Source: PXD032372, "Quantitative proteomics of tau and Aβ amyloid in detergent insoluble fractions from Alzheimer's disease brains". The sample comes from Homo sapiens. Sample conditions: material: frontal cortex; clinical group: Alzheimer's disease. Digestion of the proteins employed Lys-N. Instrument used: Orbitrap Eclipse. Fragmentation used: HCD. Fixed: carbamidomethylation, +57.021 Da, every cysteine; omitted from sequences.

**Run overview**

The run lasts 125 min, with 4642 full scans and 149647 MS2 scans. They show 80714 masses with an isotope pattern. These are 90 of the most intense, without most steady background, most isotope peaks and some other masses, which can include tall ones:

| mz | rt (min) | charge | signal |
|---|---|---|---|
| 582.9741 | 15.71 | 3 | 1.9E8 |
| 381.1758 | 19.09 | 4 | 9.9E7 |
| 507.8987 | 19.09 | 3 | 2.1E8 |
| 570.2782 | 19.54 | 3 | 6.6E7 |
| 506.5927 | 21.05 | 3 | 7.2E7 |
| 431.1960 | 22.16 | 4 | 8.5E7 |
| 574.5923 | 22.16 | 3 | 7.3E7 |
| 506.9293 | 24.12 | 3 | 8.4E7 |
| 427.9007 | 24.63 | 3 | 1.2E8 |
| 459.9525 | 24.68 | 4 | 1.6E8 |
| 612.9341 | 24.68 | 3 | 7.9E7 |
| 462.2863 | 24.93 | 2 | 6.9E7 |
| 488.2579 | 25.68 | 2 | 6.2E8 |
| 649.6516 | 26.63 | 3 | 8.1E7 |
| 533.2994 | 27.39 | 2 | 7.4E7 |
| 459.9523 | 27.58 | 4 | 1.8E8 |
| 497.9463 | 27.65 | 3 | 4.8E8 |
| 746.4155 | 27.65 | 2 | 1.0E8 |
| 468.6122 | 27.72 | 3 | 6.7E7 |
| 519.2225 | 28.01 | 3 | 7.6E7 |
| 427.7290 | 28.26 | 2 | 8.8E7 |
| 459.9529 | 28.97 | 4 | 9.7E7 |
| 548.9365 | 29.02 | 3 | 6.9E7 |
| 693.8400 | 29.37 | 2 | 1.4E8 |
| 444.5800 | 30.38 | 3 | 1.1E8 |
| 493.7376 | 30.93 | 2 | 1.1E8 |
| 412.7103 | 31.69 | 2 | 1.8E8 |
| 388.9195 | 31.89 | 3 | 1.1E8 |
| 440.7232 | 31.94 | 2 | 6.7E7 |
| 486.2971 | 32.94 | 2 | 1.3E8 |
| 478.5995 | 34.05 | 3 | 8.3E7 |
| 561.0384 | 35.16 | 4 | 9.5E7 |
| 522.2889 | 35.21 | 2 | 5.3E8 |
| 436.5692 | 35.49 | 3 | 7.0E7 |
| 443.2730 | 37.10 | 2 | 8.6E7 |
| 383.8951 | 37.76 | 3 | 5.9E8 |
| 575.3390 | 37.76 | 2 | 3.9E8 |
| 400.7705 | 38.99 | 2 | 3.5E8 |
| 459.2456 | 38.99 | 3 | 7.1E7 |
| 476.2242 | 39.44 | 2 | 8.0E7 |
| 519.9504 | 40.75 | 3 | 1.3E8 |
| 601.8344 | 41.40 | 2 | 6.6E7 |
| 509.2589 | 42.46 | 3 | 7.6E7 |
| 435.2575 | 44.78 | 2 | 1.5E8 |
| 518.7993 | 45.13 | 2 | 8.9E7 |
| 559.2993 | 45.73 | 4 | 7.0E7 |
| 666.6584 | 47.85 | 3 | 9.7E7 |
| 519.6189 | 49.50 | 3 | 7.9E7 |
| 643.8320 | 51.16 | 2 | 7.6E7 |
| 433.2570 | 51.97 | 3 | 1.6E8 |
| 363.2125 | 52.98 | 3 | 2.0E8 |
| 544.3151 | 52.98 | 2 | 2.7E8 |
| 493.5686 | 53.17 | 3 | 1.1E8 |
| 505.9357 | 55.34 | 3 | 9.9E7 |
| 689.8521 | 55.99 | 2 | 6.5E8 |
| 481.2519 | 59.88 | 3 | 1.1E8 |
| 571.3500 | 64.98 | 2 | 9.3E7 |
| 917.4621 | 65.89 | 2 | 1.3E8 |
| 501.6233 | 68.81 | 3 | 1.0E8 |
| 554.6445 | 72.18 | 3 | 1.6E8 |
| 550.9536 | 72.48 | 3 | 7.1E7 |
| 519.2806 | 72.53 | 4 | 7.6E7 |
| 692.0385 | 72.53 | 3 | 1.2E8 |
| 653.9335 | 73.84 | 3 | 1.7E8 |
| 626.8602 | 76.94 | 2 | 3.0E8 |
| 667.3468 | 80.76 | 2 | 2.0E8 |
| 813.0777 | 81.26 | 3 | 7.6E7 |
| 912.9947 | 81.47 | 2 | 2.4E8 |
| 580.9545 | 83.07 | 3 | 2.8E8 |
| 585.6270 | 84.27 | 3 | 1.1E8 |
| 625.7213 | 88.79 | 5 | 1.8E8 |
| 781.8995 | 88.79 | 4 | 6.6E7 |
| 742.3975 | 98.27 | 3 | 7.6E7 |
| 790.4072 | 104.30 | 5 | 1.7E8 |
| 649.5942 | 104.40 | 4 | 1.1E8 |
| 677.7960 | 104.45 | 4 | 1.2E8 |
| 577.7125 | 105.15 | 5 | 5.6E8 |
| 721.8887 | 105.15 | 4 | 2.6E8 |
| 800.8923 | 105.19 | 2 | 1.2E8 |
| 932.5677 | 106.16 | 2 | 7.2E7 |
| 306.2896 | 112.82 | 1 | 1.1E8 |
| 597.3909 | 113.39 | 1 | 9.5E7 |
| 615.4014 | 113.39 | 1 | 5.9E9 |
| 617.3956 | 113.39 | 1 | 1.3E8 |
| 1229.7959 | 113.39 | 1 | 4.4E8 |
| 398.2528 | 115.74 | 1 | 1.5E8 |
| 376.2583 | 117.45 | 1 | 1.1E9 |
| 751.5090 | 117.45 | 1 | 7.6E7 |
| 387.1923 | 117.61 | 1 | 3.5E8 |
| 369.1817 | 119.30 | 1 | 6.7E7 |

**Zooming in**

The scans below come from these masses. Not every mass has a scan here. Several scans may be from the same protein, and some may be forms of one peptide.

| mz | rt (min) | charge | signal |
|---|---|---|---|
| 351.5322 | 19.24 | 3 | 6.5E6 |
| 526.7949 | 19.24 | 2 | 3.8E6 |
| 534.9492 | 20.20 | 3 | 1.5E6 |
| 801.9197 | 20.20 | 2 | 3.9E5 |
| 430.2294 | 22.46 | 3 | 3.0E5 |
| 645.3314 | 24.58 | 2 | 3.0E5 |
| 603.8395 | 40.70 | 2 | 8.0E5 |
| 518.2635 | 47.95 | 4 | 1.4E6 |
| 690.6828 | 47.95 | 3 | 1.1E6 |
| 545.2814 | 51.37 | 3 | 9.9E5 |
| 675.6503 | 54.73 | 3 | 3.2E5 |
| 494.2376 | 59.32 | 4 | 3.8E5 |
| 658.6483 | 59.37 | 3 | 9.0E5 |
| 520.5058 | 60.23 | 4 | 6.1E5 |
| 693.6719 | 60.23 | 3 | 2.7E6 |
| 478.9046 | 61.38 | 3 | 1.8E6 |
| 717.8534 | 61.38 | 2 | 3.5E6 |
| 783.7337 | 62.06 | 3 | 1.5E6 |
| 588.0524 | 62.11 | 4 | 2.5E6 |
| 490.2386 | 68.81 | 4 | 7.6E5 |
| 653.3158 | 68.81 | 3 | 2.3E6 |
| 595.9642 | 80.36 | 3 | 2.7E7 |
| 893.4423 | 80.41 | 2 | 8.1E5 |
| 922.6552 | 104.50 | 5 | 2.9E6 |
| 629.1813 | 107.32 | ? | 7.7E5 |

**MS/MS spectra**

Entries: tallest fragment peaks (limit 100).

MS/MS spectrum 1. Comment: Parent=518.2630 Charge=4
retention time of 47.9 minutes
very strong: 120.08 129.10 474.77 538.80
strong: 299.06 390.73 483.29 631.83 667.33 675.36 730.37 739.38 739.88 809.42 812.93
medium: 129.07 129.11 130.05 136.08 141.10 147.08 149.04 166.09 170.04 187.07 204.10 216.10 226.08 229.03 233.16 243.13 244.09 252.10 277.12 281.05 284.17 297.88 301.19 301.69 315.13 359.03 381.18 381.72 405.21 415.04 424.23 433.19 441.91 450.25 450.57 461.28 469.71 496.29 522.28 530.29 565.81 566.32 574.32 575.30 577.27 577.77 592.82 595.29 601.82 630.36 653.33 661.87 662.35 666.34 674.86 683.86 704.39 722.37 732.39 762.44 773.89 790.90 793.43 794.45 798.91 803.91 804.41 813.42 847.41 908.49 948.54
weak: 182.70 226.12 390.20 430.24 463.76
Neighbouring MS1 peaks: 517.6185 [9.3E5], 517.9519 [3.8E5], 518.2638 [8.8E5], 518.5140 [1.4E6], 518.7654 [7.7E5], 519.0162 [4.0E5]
Assignments: F immonium = 120.08, R immonium = 129.11, y2-NH3 = 187.07, y2 = 204.10, internal-SQ = 216.10, internal-EN-H2O = 226.08, internal-LE = 243.13, internal-EN = 244.09, y3-H2O = 315.13, b7-H2O++ = 381.72, internal-FLE = 390.20, b7++ = 390.73, b13+++ = 450.57, b9++ = 474.77, b10-NH3++ = 530.29, b10++ = 538.80, b11-NH3++ = 565.81, b11++ = 574.32, b12++ = 631.83, b13-H2O++ = 666.34, b13++ = 675.36, b14-H2O++ = 730.37, b14++ = 739.38, b14++ isotope = 739.88, b7-H2O = 762.44, b15-H2O++ = 803.91, b15-NH3++ = 804.41, b9 = 948.54
Putative IDs: {"KTHRGLSPAQADSQFLENA": "99%"}

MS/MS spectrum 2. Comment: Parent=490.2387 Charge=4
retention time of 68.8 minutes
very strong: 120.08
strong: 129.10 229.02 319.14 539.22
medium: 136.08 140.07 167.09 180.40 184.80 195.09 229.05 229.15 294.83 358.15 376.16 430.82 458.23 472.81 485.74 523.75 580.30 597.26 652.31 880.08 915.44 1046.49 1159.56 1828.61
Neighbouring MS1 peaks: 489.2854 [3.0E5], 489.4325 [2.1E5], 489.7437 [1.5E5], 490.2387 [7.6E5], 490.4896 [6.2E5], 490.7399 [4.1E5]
Assignments: F immonium = 120.08, Y immonium = 136.08, internal-GH-CO = 167.09, internal-GH = 195.09, y2 = 319.14, y3-H2O = 358.15, y3 = 376.16, b8++ = 458.23, prec-H2O++++ = 485.74, b9++ = 523.75, y4 = 539.22, b10++ = 580.30, y5 = 652.31, b8 = 915.44, b9 = 1046.49, b10 = 1159.56
Putative IDs: {"KTKPSDEEMLFIYGHY": "90%"}

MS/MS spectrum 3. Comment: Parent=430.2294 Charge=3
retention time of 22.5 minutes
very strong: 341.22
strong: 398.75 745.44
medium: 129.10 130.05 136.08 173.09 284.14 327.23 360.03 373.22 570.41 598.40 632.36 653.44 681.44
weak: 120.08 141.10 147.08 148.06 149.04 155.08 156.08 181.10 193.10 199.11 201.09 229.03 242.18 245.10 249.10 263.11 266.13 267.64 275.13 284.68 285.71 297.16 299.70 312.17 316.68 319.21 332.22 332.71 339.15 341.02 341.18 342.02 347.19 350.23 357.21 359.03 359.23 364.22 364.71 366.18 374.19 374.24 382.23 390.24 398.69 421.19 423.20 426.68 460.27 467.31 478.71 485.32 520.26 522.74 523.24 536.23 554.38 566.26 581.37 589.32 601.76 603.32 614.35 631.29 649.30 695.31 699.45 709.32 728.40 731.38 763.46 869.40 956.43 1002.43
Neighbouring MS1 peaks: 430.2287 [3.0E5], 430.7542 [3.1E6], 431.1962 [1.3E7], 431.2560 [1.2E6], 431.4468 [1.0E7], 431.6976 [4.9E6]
Assignments: y1-H2O = 130.05, y1 = 148.06, y2-H2O = 201.09, y3 = 347.19, b3 = 357.21, y4 = 460.27, y5 = 589.32
Putative IDs: {"KEVQTNELKAE": "90%"}

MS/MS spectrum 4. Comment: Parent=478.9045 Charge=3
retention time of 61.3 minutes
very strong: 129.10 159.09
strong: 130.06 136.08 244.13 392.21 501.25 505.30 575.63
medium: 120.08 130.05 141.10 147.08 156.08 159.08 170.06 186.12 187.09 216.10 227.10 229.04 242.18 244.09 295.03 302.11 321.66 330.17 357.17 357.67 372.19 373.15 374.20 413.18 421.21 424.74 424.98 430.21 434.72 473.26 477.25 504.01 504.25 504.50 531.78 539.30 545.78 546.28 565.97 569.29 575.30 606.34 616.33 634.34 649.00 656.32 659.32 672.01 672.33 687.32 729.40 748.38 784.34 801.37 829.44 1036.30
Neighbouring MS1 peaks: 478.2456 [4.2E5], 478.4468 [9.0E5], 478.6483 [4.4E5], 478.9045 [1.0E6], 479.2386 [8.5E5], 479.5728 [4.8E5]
Assignments: W immonium = 159.09, internal-NEL = 357.17, internal-WDA = 373.15, y4-H2O = 374.20, y4 = 392.21, b3-NH3 = 413.18, b3 = 430.21, b4 = 501.25, y5 = 505.30, y6-H2O = 616.33, y6 = 634.34, b5 = 687.32, y7 = 748.38, b6-NH3 = 784.34, b6 = 801.37
Putative IDs: {"KWDAWNELKGTS": "98%"}

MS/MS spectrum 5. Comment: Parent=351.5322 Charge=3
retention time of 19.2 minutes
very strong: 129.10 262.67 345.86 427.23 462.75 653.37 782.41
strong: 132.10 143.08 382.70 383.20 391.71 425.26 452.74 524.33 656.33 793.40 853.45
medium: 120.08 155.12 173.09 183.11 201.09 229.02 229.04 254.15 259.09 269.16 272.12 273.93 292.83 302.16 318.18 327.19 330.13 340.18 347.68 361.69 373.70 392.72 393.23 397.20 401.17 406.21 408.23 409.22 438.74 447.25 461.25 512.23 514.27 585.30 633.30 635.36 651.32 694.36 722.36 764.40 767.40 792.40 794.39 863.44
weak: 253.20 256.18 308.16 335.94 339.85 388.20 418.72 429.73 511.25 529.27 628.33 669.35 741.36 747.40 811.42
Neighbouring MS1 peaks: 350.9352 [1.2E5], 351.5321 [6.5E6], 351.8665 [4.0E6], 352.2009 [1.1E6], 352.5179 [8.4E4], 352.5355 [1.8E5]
Assignments: y1 = 132.10, internal-AA = 143.08, internal-AE-CO = 173.09, b2-NH3 = 183.11, internal-AE = 201.09, b3-NH3 = 254.15, internal-VR = 256.18, internal-EE = 259.09, y4++ = 262.67, y2 = 269.16, internal-AAE = 272.12, y5-H2O++ = 318.18, y5++ = 327.19, internal-AEE = 330.13, prec-NH3+++ = 345.86, y6-H2O++ = 382.70, y6++ = 391.71, b7++ = 392.72, internal-AAEE = 401.17, y3-NH3 = 408.23, y3 = 425.26, y7++ = 427.23, b8-NH3++ = 452.74, b8++ = 461.25, y8++ = 462.75, b5-H2O = 511.25, b5-NH3 = 512.23, y4 = 524.33, b5 = 529.27, b6 = 628.33, y5-H2O = 635.36, y5 = 653.37, y6-H2O = 764.40, b7-NH3 = 767.40, y6 = 782.41, y7 = 853.45
Putative IDs: {"KAAEEVRHL": "99%"}

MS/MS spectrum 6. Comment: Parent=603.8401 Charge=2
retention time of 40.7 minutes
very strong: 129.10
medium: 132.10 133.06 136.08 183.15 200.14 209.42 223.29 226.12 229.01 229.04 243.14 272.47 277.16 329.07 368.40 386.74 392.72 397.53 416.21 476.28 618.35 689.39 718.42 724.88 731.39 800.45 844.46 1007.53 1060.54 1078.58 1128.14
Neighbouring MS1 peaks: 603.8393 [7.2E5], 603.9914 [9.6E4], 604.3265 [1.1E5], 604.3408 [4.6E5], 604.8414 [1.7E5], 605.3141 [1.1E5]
Assignments: y1 = 132.10, Y immonium = 136.08, b2 = 200.14, y2-H2O = 243.14, b4 = 476.28, b6 = 718.42, y6 = 731.39, b7-NH3 = 800.45, y7 = 844.46, y8 = 1007.53, y9 = 1078.58
Putative IDs: {"KAYINKVEEL": "99%"}

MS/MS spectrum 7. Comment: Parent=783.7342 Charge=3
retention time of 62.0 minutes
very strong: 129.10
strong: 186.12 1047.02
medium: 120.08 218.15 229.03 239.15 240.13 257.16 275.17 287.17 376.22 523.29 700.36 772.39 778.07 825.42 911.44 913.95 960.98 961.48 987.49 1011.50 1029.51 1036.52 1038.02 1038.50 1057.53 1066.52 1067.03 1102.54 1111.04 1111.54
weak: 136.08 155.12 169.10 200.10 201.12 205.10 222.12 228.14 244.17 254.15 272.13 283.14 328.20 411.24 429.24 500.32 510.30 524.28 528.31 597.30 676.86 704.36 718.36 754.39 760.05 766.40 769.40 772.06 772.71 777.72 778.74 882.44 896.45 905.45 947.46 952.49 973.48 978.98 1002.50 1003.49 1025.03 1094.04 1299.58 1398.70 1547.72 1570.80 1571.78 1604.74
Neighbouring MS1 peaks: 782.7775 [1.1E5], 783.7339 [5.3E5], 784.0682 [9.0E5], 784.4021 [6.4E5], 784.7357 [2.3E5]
Assignments: b2-H2O++ = 120.08, internal-GK = 186.12, internal-QA = 200.10, y2-NH3 = 201.12, y2 = 218.15, internal-IN = 228.14, b2-H2O = 239.15, b2-NH3 = 240.13, b2 = 257.16, internal-VGD = 272.13, y3 = 275.17, internal-TGK = 287.17, b3 = 328.20, y4 = 376.22, b4-H2O = 411.24, b4 = 429.24, a5 = 500.32, b5-H2O = 510.30, y5 = 523.29, b5 = 528.31, b7 = 700.36, prec-H2O+++ = 777.72, prec-NH3+++ = 778.07, y15++ = 825.42, y8 = 882.44, b17-NH3++ = 905.45, y17++ = 911.44, b17++ = 913.95, y18++ = 960.98, y18++ isotope = 961.48, b18-NH3++ = 978.98, b18++ = 987.49, y19-H2O++ = 1002.50, y19++ = 1011.50, b19-NH3++ = 1029.51, y10 = 1036.52, b19++ = 1038.02, y20-NH3++ = 1038.50, y20++ = 1047.02, b20-H2O++ = 1057.53, b20++ = 1066.52, y21-NH3++ = 1102.54, y21++ = 1111.04, y21++ isotope = 1111.54
Putative IDs: {"KQATVGDINTERPGMLDFTGKA": "99%"}

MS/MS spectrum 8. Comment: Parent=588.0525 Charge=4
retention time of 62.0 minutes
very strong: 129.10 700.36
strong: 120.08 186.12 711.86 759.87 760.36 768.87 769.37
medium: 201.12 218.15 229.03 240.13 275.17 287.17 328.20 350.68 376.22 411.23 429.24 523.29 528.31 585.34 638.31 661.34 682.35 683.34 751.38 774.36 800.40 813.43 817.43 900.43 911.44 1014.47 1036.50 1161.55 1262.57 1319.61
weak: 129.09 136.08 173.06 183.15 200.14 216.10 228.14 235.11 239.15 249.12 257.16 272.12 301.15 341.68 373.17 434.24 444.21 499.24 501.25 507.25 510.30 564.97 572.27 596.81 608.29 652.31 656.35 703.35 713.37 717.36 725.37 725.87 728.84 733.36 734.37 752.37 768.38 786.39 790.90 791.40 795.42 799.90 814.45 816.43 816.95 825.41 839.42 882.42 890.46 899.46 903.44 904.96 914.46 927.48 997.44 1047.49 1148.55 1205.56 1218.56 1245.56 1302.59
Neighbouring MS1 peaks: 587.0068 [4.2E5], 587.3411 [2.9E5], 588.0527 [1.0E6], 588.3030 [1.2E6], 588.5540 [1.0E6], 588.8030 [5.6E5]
Same neutral mass as scan 7, in a different charge state and at about the same time. Shared peaks include scan 7's b7, y2, y3, y4, y5, y10, y15++ and y17++.
Assignments: b2-H2O++ = 120.08, internal-GD = 173.06, internal-GK = 186.12, y2-H2O = 200.14, y2-NH3 = 201.12, internal-NT = 216.10, y2 = 218.15, internal-IN = 228.14, b2-H2O = 239.15, b2-NH3 = 240.13, internal-FT = 249.12, b2 = 257.16, internal-VGD = 272.12, y3 = 275.17, internal-TGK = 287.17, internal-QAT = 301.15, b3 = 328.20, b7-H2O++ = 341.68, b7++ = 350.68, internal-TVGD = 373.17, y4 = 376.22, b4-H2O = 411.23, b4 = 429.24, internal-FTGK = 434.24, internal-DINT = 444.21, b5-H2O = 510.30, y5 = 523.29, b5 = 528.31, b6 = 585.34, y11++ = 596.81, y6 = 638.31, y12++ = 661.34, b7-H2O = 682.35, b7-NH3 = 683.34, b7 = 700.36, y13++ = 711.86, b14-H2O++ = 725.37, b14-NH3++ = 725.87, b14++ = 734.37, y14-H2O++ = 759.87, y14-NH3++ = 760.36, y14++ = 768.87, y14++ isotope = 769.37, b15-H2O++ = 790.90, b15-H2O++ isotope = 791.40, b15++ = 799.90, b15++ isotope = 800.40, b8 = 813.43, y15++ = 825.41, b17-H2O++ = 904.96, y17++ = 911.44, b9 = 927.48, y10 = 1036.50
Putative IDs: {"KQATVGDINTERPGMLDFTGKA": "99%"}

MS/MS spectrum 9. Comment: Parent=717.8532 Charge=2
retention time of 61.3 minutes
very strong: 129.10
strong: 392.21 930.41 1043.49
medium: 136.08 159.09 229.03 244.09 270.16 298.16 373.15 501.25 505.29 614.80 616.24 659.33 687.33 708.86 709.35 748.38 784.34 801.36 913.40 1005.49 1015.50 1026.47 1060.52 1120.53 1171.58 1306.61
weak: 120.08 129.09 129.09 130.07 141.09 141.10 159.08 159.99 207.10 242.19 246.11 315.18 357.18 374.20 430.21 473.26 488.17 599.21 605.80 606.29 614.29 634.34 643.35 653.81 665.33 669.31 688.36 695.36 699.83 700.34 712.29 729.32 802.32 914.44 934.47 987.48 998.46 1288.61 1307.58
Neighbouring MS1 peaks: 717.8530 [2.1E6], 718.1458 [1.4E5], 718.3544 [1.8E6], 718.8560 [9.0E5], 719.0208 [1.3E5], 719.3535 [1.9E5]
Same neutral mass as scan 4, at another charge and at about the same time. Recurring here: that scan's b3, b4, b5, b6, y4, y5, y6 and y7.
Assignments: internal-GT = 159.08, W immonium = 159.09, y2 = 207.10, internal-LK = 242.19, internal-NE = 244.09, y3-H2O = 246.11, b2-NH3 = 298.16, b2 = 315.18, internal-NEL = 357.18, internal-WDA = 373.15, y4-H2O = 374.20, y4 = 392.21, b3 = 430.21, b4 = 501.25, y5 = 505.29, b10-H2O++ = 605.80, b10-NH3++ = 606.29, b10++ = 614.80, y6 = 634.34, y11++ = 653.81, a5 = 659.33, b11++ = 665.33, b5-H2O = 669.31, b5 = 687.33, prec-H2O++ = 708.86, prec-NH3++ = 709.35, y7 = 748.38, b6-NH3 = 784.34, b6 = 801.36, b7-NH3 = 913.40, b7 = 930.41, y8 = 934.47, y9-H2O = 987.48, y9 = 1005.49, a8 = 1015.50, b8-NH3 = 1026.47, b8 = 1043.49, y10 = 1120.53, b9 = 1171.58, y11-H2O = 1288.61, y11 = 1306.61
Putative IDs: {"KWDAWNELKGTS": "99%"}

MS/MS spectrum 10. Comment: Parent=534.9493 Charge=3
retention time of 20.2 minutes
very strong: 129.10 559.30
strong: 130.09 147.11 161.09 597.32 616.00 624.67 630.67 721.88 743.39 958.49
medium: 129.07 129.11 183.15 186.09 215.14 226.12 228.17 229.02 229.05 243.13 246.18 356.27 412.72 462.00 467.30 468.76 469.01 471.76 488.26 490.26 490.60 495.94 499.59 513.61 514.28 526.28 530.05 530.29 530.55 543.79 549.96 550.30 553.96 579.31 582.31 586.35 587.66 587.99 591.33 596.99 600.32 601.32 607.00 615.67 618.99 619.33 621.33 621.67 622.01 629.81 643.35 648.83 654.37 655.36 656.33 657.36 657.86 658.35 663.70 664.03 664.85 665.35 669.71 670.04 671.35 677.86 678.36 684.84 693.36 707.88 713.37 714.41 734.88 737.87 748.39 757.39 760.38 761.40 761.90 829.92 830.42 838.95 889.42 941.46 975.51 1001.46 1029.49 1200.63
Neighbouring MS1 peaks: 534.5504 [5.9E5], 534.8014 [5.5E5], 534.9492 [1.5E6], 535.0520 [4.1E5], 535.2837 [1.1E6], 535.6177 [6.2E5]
Assignments: y2 = 161.09, internal-GGA = 186.09, b2 = 228.17, b3 = 356.27, b4-H2O = 467.30, b9++ = 543.79, b5 = 586.35, b10-H2O++ = 591.33, b11-NH3++ = 656.33, b11++ = 664.85, b11++ isotope = 665.35, b12-NH3++ = 684.84, b12++ = 693.36, b13-NH3++ = 713.37, b6 = 714.41, b13++ = 721.88, y14++ = 737.87, b14-H2O++ = 748.39, b14++ = 757.39, y8 = 760.38, y9 = 889.42, b8-NH3 = 941.46, b8 = 958.49
Putative IDs: {"KVKETQEDKLEGGAA": "99%"}

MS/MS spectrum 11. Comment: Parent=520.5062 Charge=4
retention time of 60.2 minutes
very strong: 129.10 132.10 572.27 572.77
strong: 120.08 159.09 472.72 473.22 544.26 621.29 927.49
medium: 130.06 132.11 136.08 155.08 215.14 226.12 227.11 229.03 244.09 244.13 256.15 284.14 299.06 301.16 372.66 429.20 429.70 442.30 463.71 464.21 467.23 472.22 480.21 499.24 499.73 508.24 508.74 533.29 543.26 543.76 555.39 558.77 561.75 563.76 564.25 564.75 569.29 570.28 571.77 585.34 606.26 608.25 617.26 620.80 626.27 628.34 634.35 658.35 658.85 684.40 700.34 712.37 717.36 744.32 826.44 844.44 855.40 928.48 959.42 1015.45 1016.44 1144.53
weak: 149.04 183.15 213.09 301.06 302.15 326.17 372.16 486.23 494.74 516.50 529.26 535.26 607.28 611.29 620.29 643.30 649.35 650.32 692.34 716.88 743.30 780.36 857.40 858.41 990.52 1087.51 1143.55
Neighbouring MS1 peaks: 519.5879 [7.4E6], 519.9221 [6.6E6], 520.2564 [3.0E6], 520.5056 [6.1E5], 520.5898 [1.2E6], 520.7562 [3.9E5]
Assignments: Y immonium = 136.08, b4 = 442.30, y4-NH3 = 467.23, y8++ = 480.21, b5 = 555.39, y9++ = 561.75, y10-H2O++ = 617.26, y10++ = 626.27, y6 = 712.37, y8 = 959.42
Putative IDs: {"KVTLLDGTEYSCDLEKHA": "90%"}

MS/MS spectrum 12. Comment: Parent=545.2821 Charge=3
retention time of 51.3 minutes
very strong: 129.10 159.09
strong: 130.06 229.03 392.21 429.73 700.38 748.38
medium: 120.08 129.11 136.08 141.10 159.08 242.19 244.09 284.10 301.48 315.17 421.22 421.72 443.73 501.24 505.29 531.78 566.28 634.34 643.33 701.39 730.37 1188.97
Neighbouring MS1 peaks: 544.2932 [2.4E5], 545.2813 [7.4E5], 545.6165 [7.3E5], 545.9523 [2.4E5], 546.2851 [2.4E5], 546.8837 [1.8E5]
Relative to scan 9, this peptide measures about 199.13 Da heavier. The peaks in common include scan 9's y4, y5, y6 and y7. Shifted by that mass: scan 9's b4 to 700.38 (b6 here).
Assignments: W immonium = 159.09, y4 = 392.21, b7++ = 443.73, internal-AKWD = 501.24, y5 = 505.29, y6 = 634.34, b6 = 700.38, y7-H2O = 730.37, y7 = 748.38
Putative IDs: {"KAKWDAWNELKGTS": "90%"}

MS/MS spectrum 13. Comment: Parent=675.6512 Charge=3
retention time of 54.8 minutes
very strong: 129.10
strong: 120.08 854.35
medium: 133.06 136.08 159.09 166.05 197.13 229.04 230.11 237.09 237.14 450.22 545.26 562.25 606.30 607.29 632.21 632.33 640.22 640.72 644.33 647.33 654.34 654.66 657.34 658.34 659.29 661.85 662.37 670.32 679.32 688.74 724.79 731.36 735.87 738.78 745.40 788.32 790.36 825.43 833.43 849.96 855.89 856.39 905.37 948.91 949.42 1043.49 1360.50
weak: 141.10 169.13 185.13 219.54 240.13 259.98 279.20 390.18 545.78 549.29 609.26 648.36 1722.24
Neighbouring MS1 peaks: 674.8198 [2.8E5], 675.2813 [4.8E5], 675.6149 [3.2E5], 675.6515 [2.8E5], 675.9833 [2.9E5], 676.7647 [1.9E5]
Assignments: W immonium = 159.09, y1 = 166.05, y2 = 237.09, b10-NH3++ = 606.30, y5 = 609.26, y8-CH4SO = 790.36, y8 = 854.35, y15++ = 855.89, y15++ isotope = 856.39, y16++ = 948.91, y16++ isotope = 949.42, b8 = 1043.49
Putative IDs: {"KWDAWNELKGTSKEDAM(ox)": "90%"}

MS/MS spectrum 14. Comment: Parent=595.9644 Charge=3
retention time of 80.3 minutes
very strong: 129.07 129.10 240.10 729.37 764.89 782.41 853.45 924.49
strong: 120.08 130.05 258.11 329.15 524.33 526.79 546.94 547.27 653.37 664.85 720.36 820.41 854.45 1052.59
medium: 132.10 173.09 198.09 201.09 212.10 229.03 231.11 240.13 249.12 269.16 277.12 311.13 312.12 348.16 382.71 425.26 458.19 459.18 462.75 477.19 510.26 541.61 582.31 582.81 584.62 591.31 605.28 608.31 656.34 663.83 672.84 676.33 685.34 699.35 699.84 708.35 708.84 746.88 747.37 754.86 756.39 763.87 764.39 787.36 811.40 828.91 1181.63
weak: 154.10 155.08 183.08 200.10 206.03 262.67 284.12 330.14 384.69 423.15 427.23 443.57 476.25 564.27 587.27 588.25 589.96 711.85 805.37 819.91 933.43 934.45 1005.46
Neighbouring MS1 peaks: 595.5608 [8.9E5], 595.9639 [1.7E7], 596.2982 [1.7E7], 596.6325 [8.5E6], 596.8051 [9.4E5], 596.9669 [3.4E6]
Compared with scan 5, this peptide measures about 733.30 Da heavier. The peaks in common include scan 5's y3, y4, y4++, y5, y6, y7, y7++ and y8++.
Assignments: F immonium = 120.08, b1 = 130.05, y1 = 132.10, internal-AE-CO = 173.09, internal-AE-H2O = 183.08, internal-QA = 200.10, internal-AE = 201.09, b2-H2O = 240.10, internal-EF-CO = 249.12, b2 = 258.11, y4++ = 262.67, y2 = 269.16, internal-EF = 277.12, b3-H2O = 311.13, b3-NH3 = 312.12, b3 = 329.15, internal-AEF-H2O = 330.14, internal-AEF = 348.16, y6-H2O++ = 382.71, y3 = 425.26, y7++ = 427.23, b4 = 458.19, y8++ = 462.75, internal-FEKA = 476.25, internal-AEFE = 477.19, y13+++ = 510.26, y4 = 524.33, y9++ = 526.79, y10-H2O++ = 582.31, y10-H2O++ isotope = 582.81, prec-H2O+++ = 589.96, y10++ = 591.31, y5 = 653.37, y11-NH3++ = 656.34, y11++ = 664.85, y12-H2O++ = 720.36, y12++ = 729.37, y13++ = 764.89, y6 = 782.41, y14-H2O++ = 819.91, y14-NH3++ = 820.41, y14++ = 828.91, y7 = 853.45, y8 = 924.49, b8 = 933.43, y9 = 1052.59, y10 = 1181.63
Putative IDs: {"(ac)-SQAEFEKAAEEVRHL": "99%"}

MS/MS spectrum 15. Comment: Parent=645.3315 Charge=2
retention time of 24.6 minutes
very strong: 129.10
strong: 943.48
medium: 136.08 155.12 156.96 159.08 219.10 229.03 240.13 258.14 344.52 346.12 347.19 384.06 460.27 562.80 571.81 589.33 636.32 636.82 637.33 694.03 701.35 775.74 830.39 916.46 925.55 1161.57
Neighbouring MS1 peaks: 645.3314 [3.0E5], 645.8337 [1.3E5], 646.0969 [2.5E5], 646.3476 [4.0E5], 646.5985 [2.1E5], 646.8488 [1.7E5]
Against scan 3, the neutral mass is about 0.98 Da heavier. Recurring here: that scan's y3, y4 and y5.
Assignments: y2 = 219.10, b2-H2O = 240.13, b2 = 258.14, y3 = 347.19, y4 = 460.27, b10-H2O++ = 562.80, b10++ = 571.81, y5 = 589.33, prec-H2O++ = 636.32, prec-NH3++ = 636.82, b6 = 701.35, b7 = 830.39, b8 = 943.48, y10 = 1161.57
Putative IDs: {"KEVQTN(deam)ELKAE": "90%", "KEVQ(deam)TNELKAE": "10%"}

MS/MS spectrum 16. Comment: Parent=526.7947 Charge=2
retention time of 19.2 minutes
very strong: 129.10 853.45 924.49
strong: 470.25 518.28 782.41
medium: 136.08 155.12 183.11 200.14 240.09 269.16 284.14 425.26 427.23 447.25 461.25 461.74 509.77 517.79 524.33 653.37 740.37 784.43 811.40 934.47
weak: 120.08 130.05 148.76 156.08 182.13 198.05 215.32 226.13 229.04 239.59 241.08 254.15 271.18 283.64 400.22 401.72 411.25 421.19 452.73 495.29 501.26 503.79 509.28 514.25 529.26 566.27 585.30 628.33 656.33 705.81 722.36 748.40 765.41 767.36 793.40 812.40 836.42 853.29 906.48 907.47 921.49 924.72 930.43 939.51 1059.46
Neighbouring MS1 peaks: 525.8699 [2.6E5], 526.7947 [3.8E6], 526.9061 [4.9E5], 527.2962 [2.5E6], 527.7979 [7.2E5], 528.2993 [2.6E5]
Same neutral mass as scan 5, at another charge and at about the same time. Recurring here: that scan's b8++, y2, y3, y4, y5, y6, y7 and y7++.
Assignments: b2-H2O = 182.13, b2-NH3 = 183.11, b2 = 200.14, b3-NH3 = 254.15, y2 = 269.16, b3 = 271.18, b4 = 400.22, y3 = 425.26, y7++ = 427.23, b8-NH3++ = 452.73, b8++ = 461.25, a5 = 501.26, prec-H2O++ = 517.79, prec-NH3++ = 518.28, y4 = 524.33, b5 = 529.26, b6 = 628.33, y5 = 653.37, y6 = 782.41, b7 = 784.43, y7-NH3 = 836.42, y7 = 853.45, y8-H2O = 906.48, y8-NH3 = 907.47, b8 = 921.49, y8 = 924.49
Putative IDs: {"KAAEEVRHL": "99%"}

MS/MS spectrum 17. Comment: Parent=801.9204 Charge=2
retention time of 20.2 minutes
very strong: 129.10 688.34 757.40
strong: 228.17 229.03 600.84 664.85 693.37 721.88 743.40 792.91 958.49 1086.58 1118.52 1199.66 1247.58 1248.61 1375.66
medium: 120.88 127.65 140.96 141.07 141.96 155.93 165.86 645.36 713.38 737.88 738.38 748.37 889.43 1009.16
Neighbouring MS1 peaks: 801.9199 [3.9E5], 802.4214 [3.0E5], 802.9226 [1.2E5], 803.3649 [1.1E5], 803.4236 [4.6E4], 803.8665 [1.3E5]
The same neutral mass as scan 10, at another charge and at about the same time. The peaks in common include scan 10's b2, b8, b11++, b12++, b13++, b14++, y9 and y14++.
Assignments: b2 = 228.17, y7 = 645.36, b11++ = 664.85, y13++ = 688.34, b12++ = 693.37, b13++ = 721.88, y14++ = 737.88, y14++ isotope = 738.38, b14++ = 757.40, prec-H2O++ = 792.91, y9 = 889.43, b8 = 958.49, b9 = 1086.58, b10 = 1199.66, y12 = 1247.58, y13 = 1375.66
Putative IDs: {"KVKETQEDKLEGGAA": "99%"}

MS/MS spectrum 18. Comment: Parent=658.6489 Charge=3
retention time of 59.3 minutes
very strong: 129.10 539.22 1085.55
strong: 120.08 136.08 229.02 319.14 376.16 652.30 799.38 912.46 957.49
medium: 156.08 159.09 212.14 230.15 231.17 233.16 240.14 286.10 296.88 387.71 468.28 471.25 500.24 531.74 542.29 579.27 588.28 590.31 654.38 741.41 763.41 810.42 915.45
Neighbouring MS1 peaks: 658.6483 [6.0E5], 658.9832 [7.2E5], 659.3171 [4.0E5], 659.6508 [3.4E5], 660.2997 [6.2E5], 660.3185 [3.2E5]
Relative to scan 2, this peptide measures about 16.00 Da heavier. Recurring here: scan 2's b8, y2, y3, y4 and y5. Shifted by that mass, divided by the ion's charge: scan 2's b9++ to 531.74, b10++ to 588.28.
Assignments: F immonium = 120.08, Y immonium = 136.08, b2-H2O = 212.14, b2 = 230.15, y2 = 319.14, y3 = 376.16, b9++ = 531.74, y4 = 539.22, b10-H2O++ = 579.27, b10++ = 588.28, y5 = 652.30, y6 = 799.38, y7 = 912.46, b8 = 915.45
Putative IDs: {"KTKPSDEEM(ox)LFIYGHY": "99%"}
Further peaks fit a co-eluting peptide: KEPISVSSEQVL (2+, m/z 658.36): y2 = 231.17, b4 = 468.28, b6 = 654.38, b7 = 741.41, b9 = 957.49, b10 = 1085.55

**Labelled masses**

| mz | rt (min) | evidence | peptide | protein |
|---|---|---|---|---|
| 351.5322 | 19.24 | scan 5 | KAAEEVRHL | DBI |
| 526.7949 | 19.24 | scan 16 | KAAEEVRHL | DBI |
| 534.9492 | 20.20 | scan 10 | KVKETQEDKLEGGAA | EPB41L2 |
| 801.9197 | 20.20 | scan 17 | KVKETQEDKLEGGAA | EPB41L2 |
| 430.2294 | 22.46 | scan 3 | KEVQTNELKAE | EPB41L2 |
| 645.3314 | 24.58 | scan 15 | KEVQTN(deam)ELKAE (site uncertain) | EPB41L2 |
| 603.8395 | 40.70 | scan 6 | KAYINKVEEL | DBI |
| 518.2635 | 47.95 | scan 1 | KTHRGLSPAQADSQFLENA | EPB41L2 |
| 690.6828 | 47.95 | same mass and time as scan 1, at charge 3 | KTHRGLSPAQADSQFLENA | EPB41L2 |
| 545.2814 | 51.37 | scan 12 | KAKWDAWNELKGTS | DBI |
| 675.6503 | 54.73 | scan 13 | KWDAWNELKGTSKEDAM(ox) | DBI |
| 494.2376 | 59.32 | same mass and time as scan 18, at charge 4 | KTKPSDEEM(ox)LFIYGHY | DBI |
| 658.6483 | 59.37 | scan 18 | KTKPSDEEM(ox)LFIYGHY | DBI |
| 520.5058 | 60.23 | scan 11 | KVTLLDGTEYSCDLEKHA | EPB41L2 |
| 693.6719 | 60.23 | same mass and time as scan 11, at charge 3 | KVTLLDGTEYSCDLEKHA | EPB41L2 |
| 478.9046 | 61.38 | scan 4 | KWDAWNELKGTS | DBI |
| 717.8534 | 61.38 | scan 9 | KWDAWNELKGTS | DBI |
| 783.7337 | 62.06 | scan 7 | KQATVGDINTERPGMLDFTGKA | DBI |
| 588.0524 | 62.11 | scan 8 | KQATVGDINTERPGMLDFTGKA | DBI |
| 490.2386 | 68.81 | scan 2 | KTKPSDEEMLFIYGHY | DBI |
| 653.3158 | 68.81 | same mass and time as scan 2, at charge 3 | KTKPSDEEMLFIYGHY | DBI |
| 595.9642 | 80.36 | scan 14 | (ac)-SQAEFEKAAEEVRHL | DBI |
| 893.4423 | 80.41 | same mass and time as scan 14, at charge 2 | (ac)-SQAEFEKAAEEVRHL | DBI |
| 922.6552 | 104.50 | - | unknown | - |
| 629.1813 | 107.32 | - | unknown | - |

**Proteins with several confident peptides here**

- Scans 1, 3, 10, 11, 15 and 17: 4 peptides of Band 4.1-like protein 2 (EPB41L2, O43491). These scans cover residues 176-190, 195-205, 221-238 and 380-398 of its 1005 residues.
- Scans 2, 4, 5, 6, 7, 8, 9, 12, 13, 14, 16 and 18: 8 peptides of Acyl-CoA-binding protein (DBI, P07108). These scans cover residues 2-81 of its 87 residues.